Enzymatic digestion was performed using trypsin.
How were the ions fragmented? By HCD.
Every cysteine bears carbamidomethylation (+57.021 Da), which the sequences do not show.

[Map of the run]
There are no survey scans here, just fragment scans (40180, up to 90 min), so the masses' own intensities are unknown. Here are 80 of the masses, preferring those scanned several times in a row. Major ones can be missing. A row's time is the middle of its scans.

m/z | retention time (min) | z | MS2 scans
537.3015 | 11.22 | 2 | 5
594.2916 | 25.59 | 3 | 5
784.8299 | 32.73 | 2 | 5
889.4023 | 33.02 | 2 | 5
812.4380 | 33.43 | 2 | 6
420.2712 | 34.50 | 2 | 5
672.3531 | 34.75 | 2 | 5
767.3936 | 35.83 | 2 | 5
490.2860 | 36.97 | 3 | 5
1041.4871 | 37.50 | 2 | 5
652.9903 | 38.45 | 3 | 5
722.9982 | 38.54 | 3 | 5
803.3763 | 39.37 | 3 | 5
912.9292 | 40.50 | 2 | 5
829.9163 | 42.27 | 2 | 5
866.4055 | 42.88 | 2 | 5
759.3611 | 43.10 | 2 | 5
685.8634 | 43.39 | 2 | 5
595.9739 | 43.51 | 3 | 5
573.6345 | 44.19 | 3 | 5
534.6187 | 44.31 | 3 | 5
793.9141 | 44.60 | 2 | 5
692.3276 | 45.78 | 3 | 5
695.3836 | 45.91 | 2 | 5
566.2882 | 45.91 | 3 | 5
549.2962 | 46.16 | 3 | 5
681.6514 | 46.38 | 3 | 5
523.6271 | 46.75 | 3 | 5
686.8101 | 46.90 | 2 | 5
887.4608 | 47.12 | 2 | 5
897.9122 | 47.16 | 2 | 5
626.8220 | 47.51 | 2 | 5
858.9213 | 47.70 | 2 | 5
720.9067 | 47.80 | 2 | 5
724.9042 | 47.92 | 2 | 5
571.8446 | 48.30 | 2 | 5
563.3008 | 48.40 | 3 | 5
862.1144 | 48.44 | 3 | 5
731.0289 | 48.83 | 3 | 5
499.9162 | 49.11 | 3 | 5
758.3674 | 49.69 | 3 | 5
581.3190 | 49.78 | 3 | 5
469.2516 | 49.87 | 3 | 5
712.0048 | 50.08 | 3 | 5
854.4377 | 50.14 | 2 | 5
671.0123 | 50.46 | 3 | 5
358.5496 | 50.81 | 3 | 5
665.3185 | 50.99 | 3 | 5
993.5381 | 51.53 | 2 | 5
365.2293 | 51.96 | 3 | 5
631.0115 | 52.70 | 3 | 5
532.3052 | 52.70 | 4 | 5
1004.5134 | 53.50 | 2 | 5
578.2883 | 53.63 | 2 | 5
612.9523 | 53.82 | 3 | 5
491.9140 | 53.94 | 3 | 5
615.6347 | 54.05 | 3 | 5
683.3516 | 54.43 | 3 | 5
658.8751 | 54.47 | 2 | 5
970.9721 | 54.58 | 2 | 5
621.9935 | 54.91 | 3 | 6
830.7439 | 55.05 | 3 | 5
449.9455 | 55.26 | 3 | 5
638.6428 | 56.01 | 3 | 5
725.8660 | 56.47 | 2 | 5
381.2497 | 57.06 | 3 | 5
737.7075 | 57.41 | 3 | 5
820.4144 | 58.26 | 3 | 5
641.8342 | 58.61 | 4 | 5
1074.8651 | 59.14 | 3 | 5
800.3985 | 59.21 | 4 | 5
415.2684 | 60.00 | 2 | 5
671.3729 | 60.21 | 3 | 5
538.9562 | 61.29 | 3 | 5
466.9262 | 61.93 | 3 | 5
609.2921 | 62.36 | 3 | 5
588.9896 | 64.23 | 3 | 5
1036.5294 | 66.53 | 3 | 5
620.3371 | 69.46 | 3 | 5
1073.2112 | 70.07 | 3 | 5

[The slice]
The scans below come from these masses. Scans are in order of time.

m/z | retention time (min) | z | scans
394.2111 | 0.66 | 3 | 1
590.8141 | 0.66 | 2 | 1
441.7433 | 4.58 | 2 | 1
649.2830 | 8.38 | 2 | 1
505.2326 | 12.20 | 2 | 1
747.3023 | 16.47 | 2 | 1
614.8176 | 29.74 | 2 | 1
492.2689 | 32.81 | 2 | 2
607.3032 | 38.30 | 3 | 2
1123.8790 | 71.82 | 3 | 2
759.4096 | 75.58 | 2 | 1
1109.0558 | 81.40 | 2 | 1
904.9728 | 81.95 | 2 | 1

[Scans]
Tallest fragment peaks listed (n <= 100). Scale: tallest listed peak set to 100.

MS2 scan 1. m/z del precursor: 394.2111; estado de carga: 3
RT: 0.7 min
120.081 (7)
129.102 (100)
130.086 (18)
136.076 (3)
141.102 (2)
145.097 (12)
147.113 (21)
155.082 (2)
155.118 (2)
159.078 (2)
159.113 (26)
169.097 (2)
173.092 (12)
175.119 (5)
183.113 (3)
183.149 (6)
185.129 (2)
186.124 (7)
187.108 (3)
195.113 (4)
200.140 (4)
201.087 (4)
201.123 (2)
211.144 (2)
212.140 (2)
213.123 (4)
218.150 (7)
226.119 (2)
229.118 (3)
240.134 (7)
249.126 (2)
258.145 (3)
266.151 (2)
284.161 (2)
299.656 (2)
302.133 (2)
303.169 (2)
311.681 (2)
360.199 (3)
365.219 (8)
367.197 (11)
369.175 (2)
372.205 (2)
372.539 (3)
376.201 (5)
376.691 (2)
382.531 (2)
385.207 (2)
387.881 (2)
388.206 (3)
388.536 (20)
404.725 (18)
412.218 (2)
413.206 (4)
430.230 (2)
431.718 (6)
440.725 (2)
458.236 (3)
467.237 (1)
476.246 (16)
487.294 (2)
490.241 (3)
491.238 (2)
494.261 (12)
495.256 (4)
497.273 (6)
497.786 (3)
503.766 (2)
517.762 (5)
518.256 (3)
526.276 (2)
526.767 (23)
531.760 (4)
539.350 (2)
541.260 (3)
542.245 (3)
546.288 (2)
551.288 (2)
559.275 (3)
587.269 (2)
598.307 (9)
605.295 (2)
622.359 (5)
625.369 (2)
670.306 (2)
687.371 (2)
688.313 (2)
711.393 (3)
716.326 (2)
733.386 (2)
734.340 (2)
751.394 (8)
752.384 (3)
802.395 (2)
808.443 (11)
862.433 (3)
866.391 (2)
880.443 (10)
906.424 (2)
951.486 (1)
Fragment annotation: y1 147.113, y2 218.150, y3 365.219, y3++ 183.113, y4 494.261, y5 622.359, y5++ 311.681, y6 751.394, y6++ 376.201, y7 880.443, y7++ 440.725, y8 951.486, y8++ 476.246, y9++ 526.767, b4 430.230, b5 559.275, b6 687.371, b9++ 517.762, y1-H2O 129.102, y1-NH3 130.086, y2-H2O 200.140, y2-NH3 201.123, y5-NH3++ 303.169, y6-H2O 733.386, y6-H2O++ 367.197, y7-H2O 862.433, y7-H2O++ 431.718, y8-H2O++ 467.237, y9-NH3++ 518.256, b2-H2O 212.140, b2-NH3 213.123, b3-NH3 284.161, b4-H2O 412.218, b4-NH3 413.206, b5-H2O 541.260, b5-NH3 542.245, p-H2O+++ 388.206, p-NH3+++ 388.536, internal TA-CO 145.097, internal TA-H2O 155.082, internal TA 173.092, internal AE 201.087, internal EK-H2O 240.134, internal EK 258.145, internal TAE 302.133, F immonium 120.081
Proposed sequence: KTAEEKEFAK (0.99)

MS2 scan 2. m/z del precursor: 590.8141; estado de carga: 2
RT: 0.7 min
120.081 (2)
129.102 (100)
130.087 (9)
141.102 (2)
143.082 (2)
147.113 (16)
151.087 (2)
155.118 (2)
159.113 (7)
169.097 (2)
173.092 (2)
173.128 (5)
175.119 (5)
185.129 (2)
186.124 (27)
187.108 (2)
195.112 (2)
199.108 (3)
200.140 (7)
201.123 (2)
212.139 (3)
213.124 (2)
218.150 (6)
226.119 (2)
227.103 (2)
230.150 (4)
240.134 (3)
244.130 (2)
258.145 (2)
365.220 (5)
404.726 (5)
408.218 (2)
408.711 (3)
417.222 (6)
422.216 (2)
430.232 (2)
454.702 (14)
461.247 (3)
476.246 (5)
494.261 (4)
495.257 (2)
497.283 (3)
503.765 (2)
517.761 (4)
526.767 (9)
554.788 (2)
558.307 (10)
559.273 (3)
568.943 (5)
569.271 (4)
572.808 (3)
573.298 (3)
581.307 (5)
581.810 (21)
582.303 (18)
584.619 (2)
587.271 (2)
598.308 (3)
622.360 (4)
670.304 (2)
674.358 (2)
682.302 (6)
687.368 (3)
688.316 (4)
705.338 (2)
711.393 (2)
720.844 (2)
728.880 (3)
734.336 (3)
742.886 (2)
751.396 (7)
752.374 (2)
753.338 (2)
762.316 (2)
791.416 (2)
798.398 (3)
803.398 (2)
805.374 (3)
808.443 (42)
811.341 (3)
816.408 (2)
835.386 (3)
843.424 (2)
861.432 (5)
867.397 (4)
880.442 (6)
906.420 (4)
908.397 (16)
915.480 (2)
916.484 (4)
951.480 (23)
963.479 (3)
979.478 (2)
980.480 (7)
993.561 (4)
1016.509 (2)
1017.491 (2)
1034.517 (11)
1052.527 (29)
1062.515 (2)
Same neutral mass as scan 1, at another charge and at about the same time. Shared peaks include scan 1's y3, y4, y5, y6, y7, y8, y8++ and y9++.
Fragment annotation: y1 147.113, y2 218.150, y3 365.220, y4 494.261, y5 622.360, y6 751.396, y7 880.442, y8 951.480, y8++ 476.246, y9 1052.527, y9++ 526.767, b2 230.150, b4 430.232, b5 559.273, b6 687.368, b7 816.408, b7++ 408.711, b8 963.479, b9 1034.517, b9++ 517.761, y1-H2O 129.102, y1-NH3 130.087, y2-H2O 200.140, y2-NH3 201.123, b2-H2O 212.139, b2-NH3 213.124, b7-H2O 798.398, b9-H2O 1016.509, b9-NH3 1017.491, p-H2O++ 581.810, p-NH3++ 582.303, F immonium 120.081
Proposed sequence: KTAEEKEFAK (0.99)

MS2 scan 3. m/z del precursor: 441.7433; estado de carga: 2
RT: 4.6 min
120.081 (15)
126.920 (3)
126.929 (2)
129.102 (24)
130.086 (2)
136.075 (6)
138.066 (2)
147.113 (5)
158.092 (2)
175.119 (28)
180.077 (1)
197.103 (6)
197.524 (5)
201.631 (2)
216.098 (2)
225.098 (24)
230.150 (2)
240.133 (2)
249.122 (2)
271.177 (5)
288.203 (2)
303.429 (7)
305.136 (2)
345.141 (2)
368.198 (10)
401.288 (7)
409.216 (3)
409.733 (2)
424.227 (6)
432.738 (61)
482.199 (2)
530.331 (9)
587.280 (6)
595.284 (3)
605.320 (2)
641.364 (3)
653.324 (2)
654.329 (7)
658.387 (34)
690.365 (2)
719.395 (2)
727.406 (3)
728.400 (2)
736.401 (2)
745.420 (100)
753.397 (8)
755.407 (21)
Fragment annotation: y1 175.119, y2 288.203, y3 401.288, y4 530.331, y5 658.387, y6 745.420, b2 225.098, b4 482.199, b5 595.284, y1-NH3 158.092, y2-NH3 271.177, y5-NH3 641.364, y6-H2O 727.406, y6-NH3 728.400, a2 197.103, p-H2O++ 432.738, internal SQ 216.098, internal SQE 345.141
Proposed sequence: HSQEILR (0.99)

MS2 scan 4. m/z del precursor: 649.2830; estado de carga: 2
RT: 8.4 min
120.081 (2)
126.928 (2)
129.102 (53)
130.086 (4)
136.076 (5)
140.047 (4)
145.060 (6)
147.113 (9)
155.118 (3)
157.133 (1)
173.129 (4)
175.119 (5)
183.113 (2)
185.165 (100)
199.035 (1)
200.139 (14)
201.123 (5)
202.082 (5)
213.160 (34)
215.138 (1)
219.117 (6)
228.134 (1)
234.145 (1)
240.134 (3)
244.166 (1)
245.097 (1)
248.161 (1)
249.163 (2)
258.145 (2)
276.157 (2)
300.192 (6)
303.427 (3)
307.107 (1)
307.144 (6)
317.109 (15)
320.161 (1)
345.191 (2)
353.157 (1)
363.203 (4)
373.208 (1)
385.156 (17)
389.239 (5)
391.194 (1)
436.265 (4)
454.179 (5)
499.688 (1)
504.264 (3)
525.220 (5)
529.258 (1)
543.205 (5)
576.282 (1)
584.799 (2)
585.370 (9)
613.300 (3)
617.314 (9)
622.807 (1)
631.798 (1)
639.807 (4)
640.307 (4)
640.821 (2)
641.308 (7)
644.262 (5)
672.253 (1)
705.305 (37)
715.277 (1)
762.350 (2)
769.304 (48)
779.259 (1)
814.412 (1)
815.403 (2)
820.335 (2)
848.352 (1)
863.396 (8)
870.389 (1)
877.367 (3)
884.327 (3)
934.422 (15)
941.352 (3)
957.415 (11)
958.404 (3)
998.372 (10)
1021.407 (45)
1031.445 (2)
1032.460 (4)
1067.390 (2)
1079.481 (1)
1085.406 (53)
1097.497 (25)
Fragment annotation: y1 147.113, y2 307.144, y3 454.179, y4 525.220, y5 672.253, y6 769.304, y6++ 385.156, y7 884.327, y8 941.352, y9 998.372, y9++ 499.688, y10 1085.406, y10++ 543.205, b2 213.160, b3 300.192, b6 529.258, y1-H2O 129.102, y1-NH3 130.086, y6-CH4SO 705.305, y6-CH4SO++ 353.157, y7-CH4SO 820.335, y10-CH4SO 1021.407, y10-H2O 1067.390, a2 185.165, internal SG 145.060, internal LS-CO 173.129, internal LS-H2O 183.113, internal LS 201.123, internal SGG 202.082, internal LSG-H2O 240.134, internal PM[+15.9949] 245.097, internal LSG 258.145, internal SGGD 317.109
Proposed sequence: VLSGGDPM[+15.9949]AM[+15.9949]CK (0.99)

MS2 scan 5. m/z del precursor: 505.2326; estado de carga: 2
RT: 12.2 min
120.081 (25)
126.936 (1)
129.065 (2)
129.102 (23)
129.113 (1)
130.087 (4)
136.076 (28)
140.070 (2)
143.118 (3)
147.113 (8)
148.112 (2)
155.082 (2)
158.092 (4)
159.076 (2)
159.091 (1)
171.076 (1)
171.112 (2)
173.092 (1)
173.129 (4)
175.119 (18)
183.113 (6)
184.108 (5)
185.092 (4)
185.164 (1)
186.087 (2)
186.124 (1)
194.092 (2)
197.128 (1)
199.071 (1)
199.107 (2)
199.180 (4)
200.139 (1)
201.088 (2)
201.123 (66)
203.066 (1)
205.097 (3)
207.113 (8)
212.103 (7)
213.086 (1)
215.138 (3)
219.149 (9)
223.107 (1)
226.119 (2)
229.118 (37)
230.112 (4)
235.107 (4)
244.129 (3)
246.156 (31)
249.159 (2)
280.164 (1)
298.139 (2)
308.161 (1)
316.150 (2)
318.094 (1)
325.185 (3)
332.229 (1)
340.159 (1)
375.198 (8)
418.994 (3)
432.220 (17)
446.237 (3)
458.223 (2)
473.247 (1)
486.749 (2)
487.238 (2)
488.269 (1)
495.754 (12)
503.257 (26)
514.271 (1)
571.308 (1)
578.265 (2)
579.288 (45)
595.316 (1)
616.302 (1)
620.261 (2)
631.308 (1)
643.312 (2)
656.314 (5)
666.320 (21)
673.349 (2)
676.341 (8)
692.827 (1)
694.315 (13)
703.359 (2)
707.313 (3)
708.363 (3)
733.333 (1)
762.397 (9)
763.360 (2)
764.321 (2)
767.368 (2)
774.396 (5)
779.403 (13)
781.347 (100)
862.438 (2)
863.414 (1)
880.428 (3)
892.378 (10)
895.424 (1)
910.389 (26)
Fragment annotation: y1 175.119, y2 246.156, y3 375.198, y4 432.220, y5 579.288, y6 694.315, y7 781.347, y8 910.389, b2 229.118, b3 316.150, y1-NH3 158.092, y8-H2O 892.378, b3-H2O 298.139, a2 201.123, internal EA-CO 173.092, internal EA 201.088, internal SD 203.066, internal FG 205.097, F immonium 120.081, R immonium 129.113
Proposed sequence: VESDFGEAR (0.99)

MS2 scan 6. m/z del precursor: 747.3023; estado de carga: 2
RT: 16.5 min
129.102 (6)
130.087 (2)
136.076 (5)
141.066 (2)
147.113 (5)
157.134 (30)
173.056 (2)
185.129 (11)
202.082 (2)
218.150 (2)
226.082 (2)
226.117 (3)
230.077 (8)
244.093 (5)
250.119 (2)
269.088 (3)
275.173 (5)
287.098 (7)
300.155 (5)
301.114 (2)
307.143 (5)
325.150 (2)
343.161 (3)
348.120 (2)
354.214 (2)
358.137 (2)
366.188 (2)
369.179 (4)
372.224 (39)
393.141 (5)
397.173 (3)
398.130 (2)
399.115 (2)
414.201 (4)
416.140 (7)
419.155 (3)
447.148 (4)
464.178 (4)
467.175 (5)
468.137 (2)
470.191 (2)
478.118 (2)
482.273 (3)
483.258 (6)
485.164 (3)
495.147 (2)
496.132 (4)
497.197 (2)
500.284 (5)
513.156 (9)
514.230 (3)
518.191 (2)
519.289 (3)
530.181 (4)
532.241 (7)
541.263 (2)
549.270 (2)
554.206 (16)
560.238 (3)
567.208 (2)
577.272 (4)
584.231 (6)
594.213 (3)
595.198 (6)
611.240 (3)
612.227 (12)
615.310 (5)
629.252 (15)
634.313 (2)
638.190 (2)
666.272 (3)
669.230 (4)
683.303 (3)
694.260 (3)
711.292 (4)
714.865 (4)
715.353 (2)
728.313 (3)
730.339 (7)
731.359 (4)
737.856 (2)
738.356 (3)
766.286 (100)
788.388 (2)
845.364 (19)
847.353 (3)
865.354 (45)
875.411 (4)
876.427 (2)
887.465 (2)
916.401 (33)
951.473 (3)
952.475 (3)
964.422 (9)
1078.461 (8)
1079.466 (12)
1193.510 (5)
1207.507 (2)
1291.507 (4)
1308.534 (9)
Fragment annotation: y1 147.113, y2 307.143, y3 467.175, y4 554.206, y5 669.230, y6 766.286, y7 865.354, y8 964.422, y9 1078.461, y10 1207.507, b2 173.056, b3 287.098, b4 416.140, b5 530.181, b6 629.252, y1-H2O 129.102, y1-NH3 130.087, b3-H2O 269.088, b4-H2O 398.130, b4-NH3 399.115, b5-NH3 513.156, b6-H2O 611.240, b6-NH3 612.227, b7-NH3 711.292, internal NE-H2O 226.082, internal NE 244.093, internal GNE 301.114, internal ENV-H2O 325.150, internal ENV 343.161, internal NEN 358.137
Proposed sequence: DGNENVVPDSCCK (0.99)

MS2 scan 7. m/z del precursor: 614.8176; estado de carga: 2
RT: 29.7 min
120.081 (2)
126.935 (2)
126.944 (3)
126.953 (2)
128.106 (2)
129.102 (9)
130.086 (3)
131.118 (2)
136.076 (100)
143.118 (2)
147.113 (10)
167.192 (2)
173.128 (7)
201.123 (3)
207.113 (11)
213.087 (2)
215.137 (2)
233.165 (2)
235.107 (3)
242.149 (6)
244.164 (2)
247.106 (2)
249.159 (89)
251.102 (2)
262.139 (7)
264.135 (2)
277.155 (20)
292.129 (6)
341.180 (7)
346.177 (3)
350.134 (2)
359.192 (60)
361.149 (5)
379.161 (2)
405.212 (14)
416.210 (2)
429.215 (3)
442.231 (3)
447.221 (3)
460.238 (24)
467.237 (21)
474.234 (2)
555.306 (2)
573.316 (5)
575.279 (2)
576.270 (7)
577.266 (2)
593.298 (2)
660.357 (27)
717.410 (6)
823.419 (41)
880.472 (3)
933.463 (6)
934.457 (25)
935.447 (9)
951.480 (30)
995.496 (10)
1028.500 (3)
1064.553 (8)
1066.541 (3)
Fragment annotation: y1 147.113, y2 262.139, y3 359.192, y4 460.238, y6 660.357, y7 823.419, y8 951.480, y9 1064.553, b2 277.155, b3 405.212, y1-H2O 129.102, y1-NH3 130.086, y3-H2O 341.180, y4-H2O 442.231, y5-H2O 555.306, y8-H2O 933.463, y8-NH3 934.457, y8-H2O++ 467.237, a2 249.159, internal SI-CO 173.128, internal SI 201.123, internal PD 213.087, internal IT 215.137, internal LQ 242.149, internal YS 251.102, internal QY-CO 264.135, internal QY 292.129, internal QYS-H2O 361.149, internal QYS 379.161, Y immonium 136.076
Proposed sequence: YLQYSITPDK at M+1 (0.99)

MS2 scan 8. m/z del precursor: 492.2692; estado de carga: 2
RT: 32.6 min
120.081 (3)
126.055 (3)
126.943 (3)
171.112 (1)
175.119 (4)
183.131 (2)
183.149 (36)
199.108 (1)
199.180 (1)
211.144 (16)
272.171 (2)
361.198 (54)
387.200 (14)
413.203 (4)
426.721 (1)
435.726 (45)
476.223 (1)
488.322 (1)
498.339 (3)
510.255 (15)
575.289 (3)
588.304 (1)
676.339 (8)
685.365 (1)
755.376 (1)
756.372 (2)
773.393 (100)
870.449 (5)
Fragment annotation: y1 175.119, y2 361.198, y3 476.223, y4 575.289, y5 676.339, y6 773.393, y6++ 387.200, y7 870.449, y7++ 435.726, b2 211.144, y6-H2O 755.376, y6-NH3 756.372, y7-H2O++ 426.721, a2 183.149, internal PT-CO 171.112, internal PT 199.108, internal PTVD 413.203, internal PPTVD 510.255
Proposed sequence: LPPTVDWR (0.99)

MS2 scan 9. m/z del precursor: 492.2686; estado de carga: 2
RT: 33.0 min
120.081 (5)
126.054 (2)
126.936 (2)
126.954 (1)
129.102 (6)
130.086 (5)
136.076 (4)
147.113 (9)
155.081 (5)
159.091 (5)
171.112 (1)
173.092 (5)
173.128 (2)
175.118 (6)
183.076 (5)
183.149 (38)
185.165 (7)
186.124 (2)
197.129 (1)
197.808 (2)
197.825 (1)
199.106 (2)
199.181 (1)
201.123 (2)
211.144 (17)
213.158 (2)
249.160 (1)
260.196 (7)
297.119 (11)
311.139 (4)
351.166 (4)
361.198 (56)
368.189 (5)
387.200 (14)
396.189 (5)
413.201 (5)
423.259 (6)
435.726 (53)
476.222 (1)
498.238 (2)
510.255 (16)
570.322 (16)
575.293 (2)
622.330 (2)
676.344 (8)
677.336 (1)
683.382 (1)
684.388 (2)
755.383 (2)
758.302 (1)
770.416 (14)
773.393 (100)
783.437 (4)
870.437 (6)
Same precursor as scan 8 and at about the same time. Recurring here: scan 8's y1, y2, y3, y4, y5, y6, y6++ and y7++.
Fragment annotation: y1 175.118, y2 361.198, y3 476.222, y4 575.293, y5 676.344, y6 773.393, y6++ 387.200, y7++ 435.726, b2 211.144, y6-H2O 755.383, a2 183.149, internal PT-CO 171.112, internal TV-CO 173.128, internal PT 199.106, internal TV 201.123, internal PTVD 413.201, internal PPTVD 510.255, W immonium 159.091
Proposed sequence: LPPTVDWR (0.99)

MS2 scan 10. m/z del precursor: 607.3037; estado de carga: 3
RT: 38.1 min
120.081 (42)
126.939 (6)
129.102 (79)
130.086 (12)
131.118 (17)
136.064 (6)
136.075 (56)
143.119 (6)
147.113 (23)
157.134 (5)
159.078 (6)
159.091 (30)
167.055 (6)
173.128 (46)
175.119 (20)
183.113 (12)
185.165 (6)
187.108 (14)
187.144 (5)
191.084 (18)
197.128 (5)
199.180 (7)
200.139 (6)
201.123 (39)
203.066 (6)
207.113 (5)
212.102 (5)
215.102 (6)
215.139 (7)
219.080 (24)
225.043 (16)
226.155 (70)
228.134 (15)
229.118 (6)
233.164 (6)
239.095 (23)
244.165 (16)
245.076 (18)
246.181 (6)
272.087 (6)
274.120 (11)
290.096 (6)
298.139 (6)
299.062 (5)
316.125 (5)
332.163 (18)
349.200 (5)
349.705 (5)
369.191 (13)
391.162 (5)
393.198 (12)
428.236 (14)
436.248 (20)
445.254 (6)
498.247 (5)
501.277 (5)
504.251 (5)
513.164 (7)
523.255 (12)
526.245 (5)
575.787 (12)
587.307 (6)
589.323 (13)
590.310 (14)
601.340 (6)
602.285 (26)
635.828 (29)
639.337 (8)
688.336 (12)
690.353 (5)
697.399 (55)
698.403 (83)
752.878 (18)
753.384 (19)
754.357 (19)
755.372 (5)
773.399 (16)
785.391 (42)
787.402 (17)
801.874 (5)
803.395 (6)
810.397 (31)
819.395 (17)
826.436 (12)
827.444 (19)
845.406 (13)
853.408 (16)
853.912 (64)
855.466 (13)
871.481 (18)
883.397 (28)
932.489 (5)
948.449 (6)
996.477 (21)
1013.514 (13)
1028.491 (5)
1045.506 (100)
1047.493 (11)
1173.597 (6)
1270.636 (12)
Fragment annotation: y1 175.119, y4 445.254, y6 688.336, y7 785.391, y7++ 393.198, y8 948.449, y9 1045.506, y9++ 523.255, y10 1173.597, y10++ 587.307, y11 1270.636, y11++ 635.828, y13++ 752.878, y14++ 810.397, y15++ 853.912, b2 201.123, y9-NH3 1028.491, y14-NH3++ 801.874, y15-NH3++ 845.406, b2-H2O 183.113, b3-H2O 298.139, a2 173.128, internal SDS-H2O 272.087, internal SDS 290.096, internal SFP 332.163, F immonium 120.081, Y immonium 136.075, y13++ isotope 753.384
Proposed sequence: LSDSFPKPYPNEQAAR (0.99)

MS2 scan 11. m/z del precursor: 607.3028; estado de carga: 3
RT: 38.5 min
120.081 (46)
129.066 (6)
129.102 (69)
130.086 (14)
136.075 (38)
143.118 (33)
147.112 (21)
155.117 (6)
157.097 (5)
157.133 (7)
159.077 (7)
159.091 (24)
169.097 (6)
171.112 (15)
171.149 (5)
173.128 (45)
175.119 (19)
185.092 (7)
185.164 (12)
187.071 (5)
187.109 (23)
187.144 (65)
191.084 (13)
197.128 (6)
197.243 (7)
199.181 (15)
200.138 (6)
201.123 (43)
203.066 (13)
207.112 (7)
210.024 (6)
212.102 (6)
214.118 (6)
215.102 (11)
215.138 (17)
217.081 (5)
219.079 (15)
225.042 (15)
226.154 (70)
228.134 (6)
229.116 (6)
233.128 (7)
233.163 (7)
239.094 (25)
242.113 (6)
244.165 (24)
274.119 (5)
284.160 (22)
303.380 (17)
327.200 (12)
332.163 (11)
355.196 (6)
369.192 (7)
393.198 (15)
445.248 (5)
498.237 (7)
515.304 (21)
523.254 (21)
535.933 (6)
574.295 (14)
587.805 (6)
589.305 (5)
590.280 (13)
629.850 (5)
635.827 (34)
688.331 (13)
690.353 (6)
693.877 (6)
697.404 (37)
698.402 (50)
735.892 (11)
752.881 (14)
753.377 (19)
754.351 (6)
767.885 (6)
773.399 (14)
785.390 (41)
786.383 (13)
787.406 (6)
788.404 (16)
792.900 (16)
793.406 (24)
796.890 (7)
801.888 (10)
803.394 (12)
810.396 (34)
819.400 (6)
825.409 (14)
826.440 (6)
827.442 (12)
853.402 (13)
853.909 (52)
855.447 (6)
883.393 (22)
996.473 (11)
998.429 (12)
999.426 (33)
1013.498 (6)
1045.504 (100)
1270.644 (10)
The same precursor as scan 10 and at about the same time. Recurring here: scan 10's y7++, y9, y9++, y11, y11++, y13++, y14++ and y15++.
Fragment annotation: y1 175.119, y4 445.248, y5 574.295, y6 688.331, y7 785.390, y7++ 393.198, y9 1045.504, y9++ 523.254, y11 1270.644, y11++ 635.827, y13++ 752.881, y14++ 810.396, y15++ 853.909, b2 201.123, y14-NH3++ 801.888, a2 173.128, F immonium 120.081, Y immonium 136.075, y13++ isotope 753.377
Proposed sequence: LSDSFPKPYPNEQAAR (0.99)

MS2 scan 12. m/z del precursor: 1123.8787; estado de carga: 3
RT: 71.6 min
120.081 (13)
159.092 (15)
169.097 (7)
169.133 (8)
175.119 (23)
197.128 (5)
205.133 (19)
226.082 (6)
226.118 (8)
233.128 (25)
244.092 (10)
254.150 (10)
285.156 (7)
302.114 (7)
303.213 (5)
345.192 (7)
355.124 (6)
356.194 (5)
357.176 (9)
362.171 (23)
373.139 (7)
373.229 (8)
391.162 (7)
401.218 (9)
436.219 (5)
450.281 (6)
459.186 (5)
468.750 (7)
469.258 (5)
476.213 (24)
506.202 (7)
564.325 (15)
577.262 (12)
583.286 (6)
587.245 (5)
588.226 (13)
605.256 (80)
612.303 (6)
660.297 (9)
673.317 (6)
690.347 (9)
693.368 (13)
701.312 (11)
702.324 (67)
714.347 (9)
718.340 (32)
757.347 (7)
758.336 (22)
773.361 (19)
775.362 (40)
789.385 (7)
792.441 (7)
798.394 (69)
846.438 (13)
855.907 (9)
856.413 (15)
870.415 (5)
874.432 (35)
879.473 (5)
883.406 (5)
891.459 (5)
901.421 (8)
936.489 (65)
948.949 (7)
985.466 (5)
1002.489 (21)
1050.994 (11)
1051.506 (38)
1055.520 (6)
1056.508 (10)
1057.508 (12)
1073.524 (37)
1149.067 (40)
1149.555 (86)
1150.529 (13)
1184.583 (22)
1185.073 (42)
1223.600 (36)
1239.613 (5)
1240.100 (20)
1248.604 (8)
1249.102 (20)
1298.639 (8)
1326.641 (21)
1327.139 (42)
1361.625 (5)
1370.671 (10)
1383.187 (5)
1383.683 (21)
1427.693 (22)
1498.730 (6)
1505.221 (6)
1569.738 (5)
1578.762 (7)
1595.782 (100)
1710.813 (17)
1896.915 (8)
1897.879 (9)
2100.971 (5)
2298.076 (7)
Fragment annotation: y1 175.119, y2 303.213, y3 450.281, y4 564.325, y5 693.368, y6 792.441, y7 879.473, y8 936.489, y8++ 468.750, y11 1223.600, y11++ 612.303, y12 1370.671, y13 1427.693, y13++ 714.347, y14 1498.730, y15 1595.782, y15++ 798.394, y16 1710.813, y16++ 855.907, y17++ 948.949, y19 2100.971, y19++ 1050.994, y22++ 1184.583, y23++ 1248.604, y25++ 1326.641, y26++ 1383.187, b3 362.171, b4 476.213, b5 605.256, b6 718.340, b7 775.362, b8 874.432, b9 1002.489, b10 1073.524, y15-NH3 1578.762, y15-H2O++ 789.385, b4-NH3 459.186, b5-H2O 587.245, b5-NH3 588.226, b6-NH3 701.312, b7-H2O 757.347, b7-NH3 758.336, b8-H2O 856.413, b9-NH3 985.466, b10-H2O 1055.520, b10-NH3 1056.508, a5 577.262, a6 690.347, a8 846.438, internal AP 169.097, internal PV-CO 169.133, internal PV 197.128, internal NE-H2O 226.082, internal PAG 226.118, internal NE 244.092, internal PVG 254.150, internal GVQ 285.156, internal WD 302.114, internal GVQA 356.194, internal NEL 357.176, internal ENF 391.162, internal PVGF 401.218, internal GFWD 506.202, internal PVGFWD 702.324, F immonium 120.081, W immonium 159.092, b10-NH3 isotope 1057.508, y23++ isotope 1249.102, y25++ isotope 1327.139
Proposed sequence: AFE[+14.0157]NELGVQAPVGFWDPAGFTADGSVENFKR (0.40)

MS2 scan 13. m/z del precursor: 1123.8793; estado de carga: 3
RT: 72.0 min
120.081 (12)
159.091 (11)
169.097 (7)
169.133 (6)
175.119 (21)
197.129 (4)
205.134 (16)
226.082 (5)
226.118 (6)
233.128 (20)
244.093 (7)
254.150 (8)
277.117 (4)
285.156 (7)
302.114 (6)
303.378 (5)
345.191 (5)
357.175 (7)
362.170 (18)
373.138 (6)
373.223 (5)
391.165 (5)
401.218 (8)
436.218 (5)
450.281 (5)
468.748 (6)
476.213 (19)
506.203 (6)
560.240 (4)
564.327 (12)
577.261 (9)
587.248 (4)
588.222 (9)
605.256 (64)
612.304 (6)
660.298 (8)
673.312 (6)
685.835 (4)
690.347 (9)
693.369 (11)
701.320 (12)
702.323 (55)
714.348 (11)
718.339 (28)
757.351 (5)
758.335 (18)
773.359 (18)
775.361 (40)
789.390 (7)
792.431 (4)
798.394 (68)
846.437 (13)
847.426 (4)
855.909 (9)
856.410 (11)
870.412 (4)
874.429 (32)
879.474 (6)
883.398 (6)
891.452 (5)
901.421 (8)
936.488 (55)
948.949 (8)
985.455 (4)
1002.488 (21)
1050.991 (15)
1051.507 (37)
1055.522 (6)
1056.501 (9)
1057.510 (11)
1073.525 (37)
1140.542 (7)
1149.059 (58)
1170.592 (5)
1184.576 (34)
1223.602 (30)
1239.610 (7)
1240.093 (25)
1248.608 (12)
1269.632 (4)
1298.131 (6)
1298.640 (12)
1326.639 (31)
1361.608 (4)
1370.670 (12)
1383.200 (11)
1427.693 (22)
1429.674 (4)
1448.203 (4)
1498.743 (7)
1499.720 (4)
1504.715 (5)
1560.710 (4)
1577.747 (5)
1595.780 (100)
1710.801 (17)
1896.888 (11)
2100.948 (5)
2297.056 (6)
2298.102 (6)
Fragment annotation: y1 175.119, y3 450.281, y4 564.327, y5 693.369, y6 792.431, y7 879.474, y8 936.488, y8++ 468.748, y9 1051.507, y11 1223.602, y11++ 612.304, y12 1370.670, y12++ 685.835, y13 1427.693, y13++ 714.348, y14 1498.743, y15 1595.780, y15++ 798.394, y16 1710.801, y16++ 855.909, y17 1896.888, y17++ 948.949, y19 2100.948, y19++ 1050.991, y21++ 1149.059, y22++ 1184.576, y23++ 1248.608, y24++ 1298.131, y25++ 1326.639, y26++ 1383.200, y28++ 1504.715, b3 362.170, b4 476.213, b5 605.256, b6 718.339, b7 775.361, b8 874.429, b9 1002.488, b10 1073.525, b11 1170.592, b12 1269.632, y15-H2O++ 789.390, y21-NH3++ 1140.542, y23-H2O++ 1239.610, y23-NH3++ 1240.093, b5-H2O 587.248, b5-NH3 588.222, b6-NH3 701.320, b7-H2O 757.351, b7-NH3 758.335, b8-H2O 856.410, b9-NH3 985.455, b10-H2O 1055.522, b10-NH3 1056.501, a5 577.261, a6 690.347, a8 846.437, internal AP 169.097, internal PV-CO 169.133, internal PV 197.129, internal NE-H2O 226.082, internal PAG 226.118, internal NE 244.093, internal PVG 254.150, internal GVQ 285.156, internal WD 302.114, internal NEL 357.175, internal PVGF 401.218, internal GFWD 506.203, internal PVGFWD 702.323, F immonium 120.081, W immonium 159.091, b10-NH3 isotope 1057.510, y24++ isotope 1298.640
Proposed sequence: AFE[+14.0157]NELGVQAPVGFWDPAGFTADGSVENFKR (0.40)

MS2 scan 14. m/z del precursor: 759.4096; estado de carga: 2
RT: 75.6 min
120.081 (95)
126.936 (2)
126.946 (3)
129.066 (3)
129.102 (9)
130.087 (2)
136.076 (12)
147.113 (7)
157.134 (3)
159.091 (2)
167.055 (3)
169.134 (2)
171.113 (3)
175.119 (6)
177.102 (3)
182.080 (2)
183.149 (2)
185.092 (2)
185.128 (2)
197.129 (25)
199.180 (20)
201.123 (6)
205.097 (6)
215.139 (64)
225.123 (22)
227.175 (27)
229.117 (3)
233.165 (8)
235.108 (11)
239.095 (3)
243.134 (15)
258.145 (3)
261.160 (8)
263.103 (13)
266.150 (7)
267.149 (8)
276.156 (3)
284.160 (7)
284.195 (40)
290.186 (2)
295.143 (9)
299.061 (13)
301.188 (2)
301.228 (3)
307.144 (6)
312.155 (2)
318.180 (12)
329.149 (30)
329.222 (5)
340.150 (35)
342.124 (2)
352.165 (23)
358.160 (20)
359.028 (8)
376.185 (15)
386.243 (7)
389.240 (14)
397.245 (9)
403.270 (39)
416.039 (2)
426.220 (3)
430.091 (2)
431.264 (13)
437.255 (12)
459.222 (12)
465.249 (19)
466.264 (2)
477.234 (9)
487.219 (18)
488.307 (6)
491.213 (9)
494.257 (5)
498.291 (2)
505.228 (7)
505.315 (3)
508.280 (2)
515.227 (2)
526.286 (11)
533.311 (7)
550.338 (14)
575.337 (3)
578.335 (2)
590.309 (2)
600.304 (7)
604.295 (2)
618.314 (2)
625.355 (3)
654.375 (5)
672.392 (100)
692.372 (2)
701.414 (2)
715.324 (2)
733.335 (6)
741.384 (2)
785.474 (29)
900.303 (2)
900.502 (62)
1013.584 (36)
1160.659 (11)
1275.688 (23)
Fragment annotation: y1 147.113, y2 276.156, y3 389.240, y4 488.307, y5 575.337, y6 672.392, y7 785.474, y8 900.502, y9 1013.584, y10 1160.659, y11 1275.688, b2 243.134, b3 358.160, b4 505.228, b5 618.314, b6 733.335, y1-H2O 129.102, y1-NH3 130.087, y2-H2O 258.145, y6-H2O 654.375, y9-H2O++ 498.291, b2-H2O 225.123, b3-H2O 340.150, b4-H2O 487.219, b5-H2O 600.304, b6-H2O 715.324, a2 215.139, a4 477.234, internal PS 185.092, internal ID-CO 201.123, internal ID 229.117, internal FL-CO 233.165, internal DF-CO 235.108, internal FL 261.160, internal DF 263.103, internal PSV-H2O 266.150, internal PSV 284.160, internal IDF 376.185, internal IPSV 397.245, internal DFLD 491.213, internal PSVLE 526.286, F immonium 120.081
Proposed sequence: EIDFLDIPSVLEK (0.99)

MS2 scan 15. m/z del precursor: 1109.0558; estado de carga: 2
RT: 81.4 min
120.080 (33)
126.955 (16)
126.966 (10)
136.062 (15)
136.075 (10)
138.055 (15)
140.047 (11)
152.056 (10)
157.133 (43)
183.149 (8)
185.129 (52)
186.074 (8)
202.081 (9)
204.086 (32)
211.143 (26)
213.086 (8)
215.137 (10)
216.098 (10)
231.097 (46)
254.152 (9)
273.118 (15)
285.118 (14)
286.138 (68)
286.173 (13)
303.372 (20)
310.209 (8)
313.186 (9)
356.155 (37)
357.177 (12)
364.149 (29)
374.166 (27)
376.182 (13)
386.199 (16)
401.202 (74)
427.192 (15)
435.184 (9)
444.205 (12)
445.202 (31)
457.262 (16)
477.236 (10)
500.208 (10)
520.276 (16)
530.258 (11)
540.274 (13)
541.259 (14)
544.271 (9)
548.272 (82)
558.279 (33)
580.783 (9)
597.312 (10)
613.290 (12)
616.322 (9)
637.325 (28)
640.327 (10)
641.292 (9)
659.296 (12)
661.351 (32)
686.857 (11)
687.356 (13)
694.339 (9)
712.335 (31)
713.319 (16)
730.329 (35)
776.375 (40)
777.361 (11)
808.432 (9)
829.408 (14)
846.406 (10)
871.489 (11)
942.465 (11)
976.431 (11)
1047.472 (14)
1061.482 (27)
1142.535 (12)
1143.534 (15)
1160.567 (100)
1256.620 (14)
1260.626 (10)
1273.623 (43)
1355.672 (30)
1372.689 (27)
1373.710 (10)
Fragment annotation: y2 231.097, b2 185.129, b3 286.173, b4 401.202, b5 548.272, b6 661.351, b7 776.375, b11 1061.482, b12 1160.567, b13 1273.623, b14 1372.689, y2-H2O 213.086, y6-H2O 541.259, b5-H2O 530.258, b12-H2O 1142.535, b12-NH3 1143.534, b13-NH3 1256.620, b14-NH3 1355.672, a2 157.133, a5 520.276, internal NS 202.081, internal IT 215.137, internal TN 216.098, internal NSA 273.118, internal IDG 286.138, internal AIGD 357.177, internal TDF 364.149, internal ATNS 374.166, internal DFI 376.182, internal VATN 386.199, F immonium 120.080
Proposed sequence: AITDFIDGGGNVLVATNSAIGDP (0.99)

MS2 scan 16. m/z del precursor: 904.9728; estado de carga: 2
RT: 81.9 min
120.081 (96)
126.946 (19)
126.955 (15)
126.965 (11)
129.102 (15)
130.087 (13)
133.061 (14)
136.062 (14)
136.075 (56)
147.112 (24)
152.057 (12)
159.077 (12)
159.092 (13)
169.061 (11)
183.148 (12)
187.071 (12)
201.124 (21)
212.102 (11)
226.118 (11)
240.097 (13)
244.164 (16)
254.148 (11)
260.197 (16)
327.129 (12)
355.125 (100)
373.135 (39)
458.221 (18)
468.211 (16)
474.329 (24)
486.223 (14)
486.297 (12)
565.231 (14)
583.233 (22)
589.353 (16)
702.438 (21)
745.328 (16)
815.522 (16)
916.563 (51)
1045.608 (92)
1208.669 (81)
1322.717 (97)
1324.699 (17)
Fragment annotation: y1 147.112, y2 260.197, y4 474.329, y5 589.353, y6 702.438, y7 815.522, y8 916.563, y9 1045.608, y10 1208.669, y11 1322.717, b2 187.071, b4 373.135, b5 486.223, y1-H2O 129.102, y1-NH3 130.087, b2-H2O 169.061, b3-H2O 240.097, b4-H2O 355.125, b5-H2O 468.211, b6-NH3 583.233, a2 159.077, a5 458.221, Y immonium 136.075
Proposed sequence: EGADLNYETLLDTLLK at M+1 (0.99)

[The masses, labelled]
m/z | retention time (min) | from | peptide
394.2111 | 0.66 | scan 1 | KTAEEKEFAK
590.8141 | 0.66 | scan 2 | KTAEEKEFAK
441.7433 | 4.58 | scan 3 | HSQEILR
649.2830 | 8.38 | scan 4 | VLSGGDPM[+15.9949]AM[+15.9949]CK
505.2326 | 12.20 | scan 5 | VESDFGEAR
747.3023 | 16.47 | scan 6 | DGNENVVPDSCCK
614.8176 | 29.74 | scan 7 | YLQYSITPDK at M+1
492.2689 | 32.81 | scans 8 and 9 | LPPTVDWR
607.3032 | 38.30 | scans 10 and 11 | LSDSFPKPYPNEQAAR
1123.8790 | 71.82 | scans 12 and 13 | AFE[+14.0157]NELGVQAPVGFWDPAGFTADGSVENFKR (only a guess)
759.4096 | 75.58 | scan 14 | EIDFLDIPSVLEK
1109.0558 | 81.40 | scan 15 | AITDFIDGGGNVLVATNSAIGDP
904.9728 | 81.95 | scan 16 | EGADLNYETLLDTLLK at M+1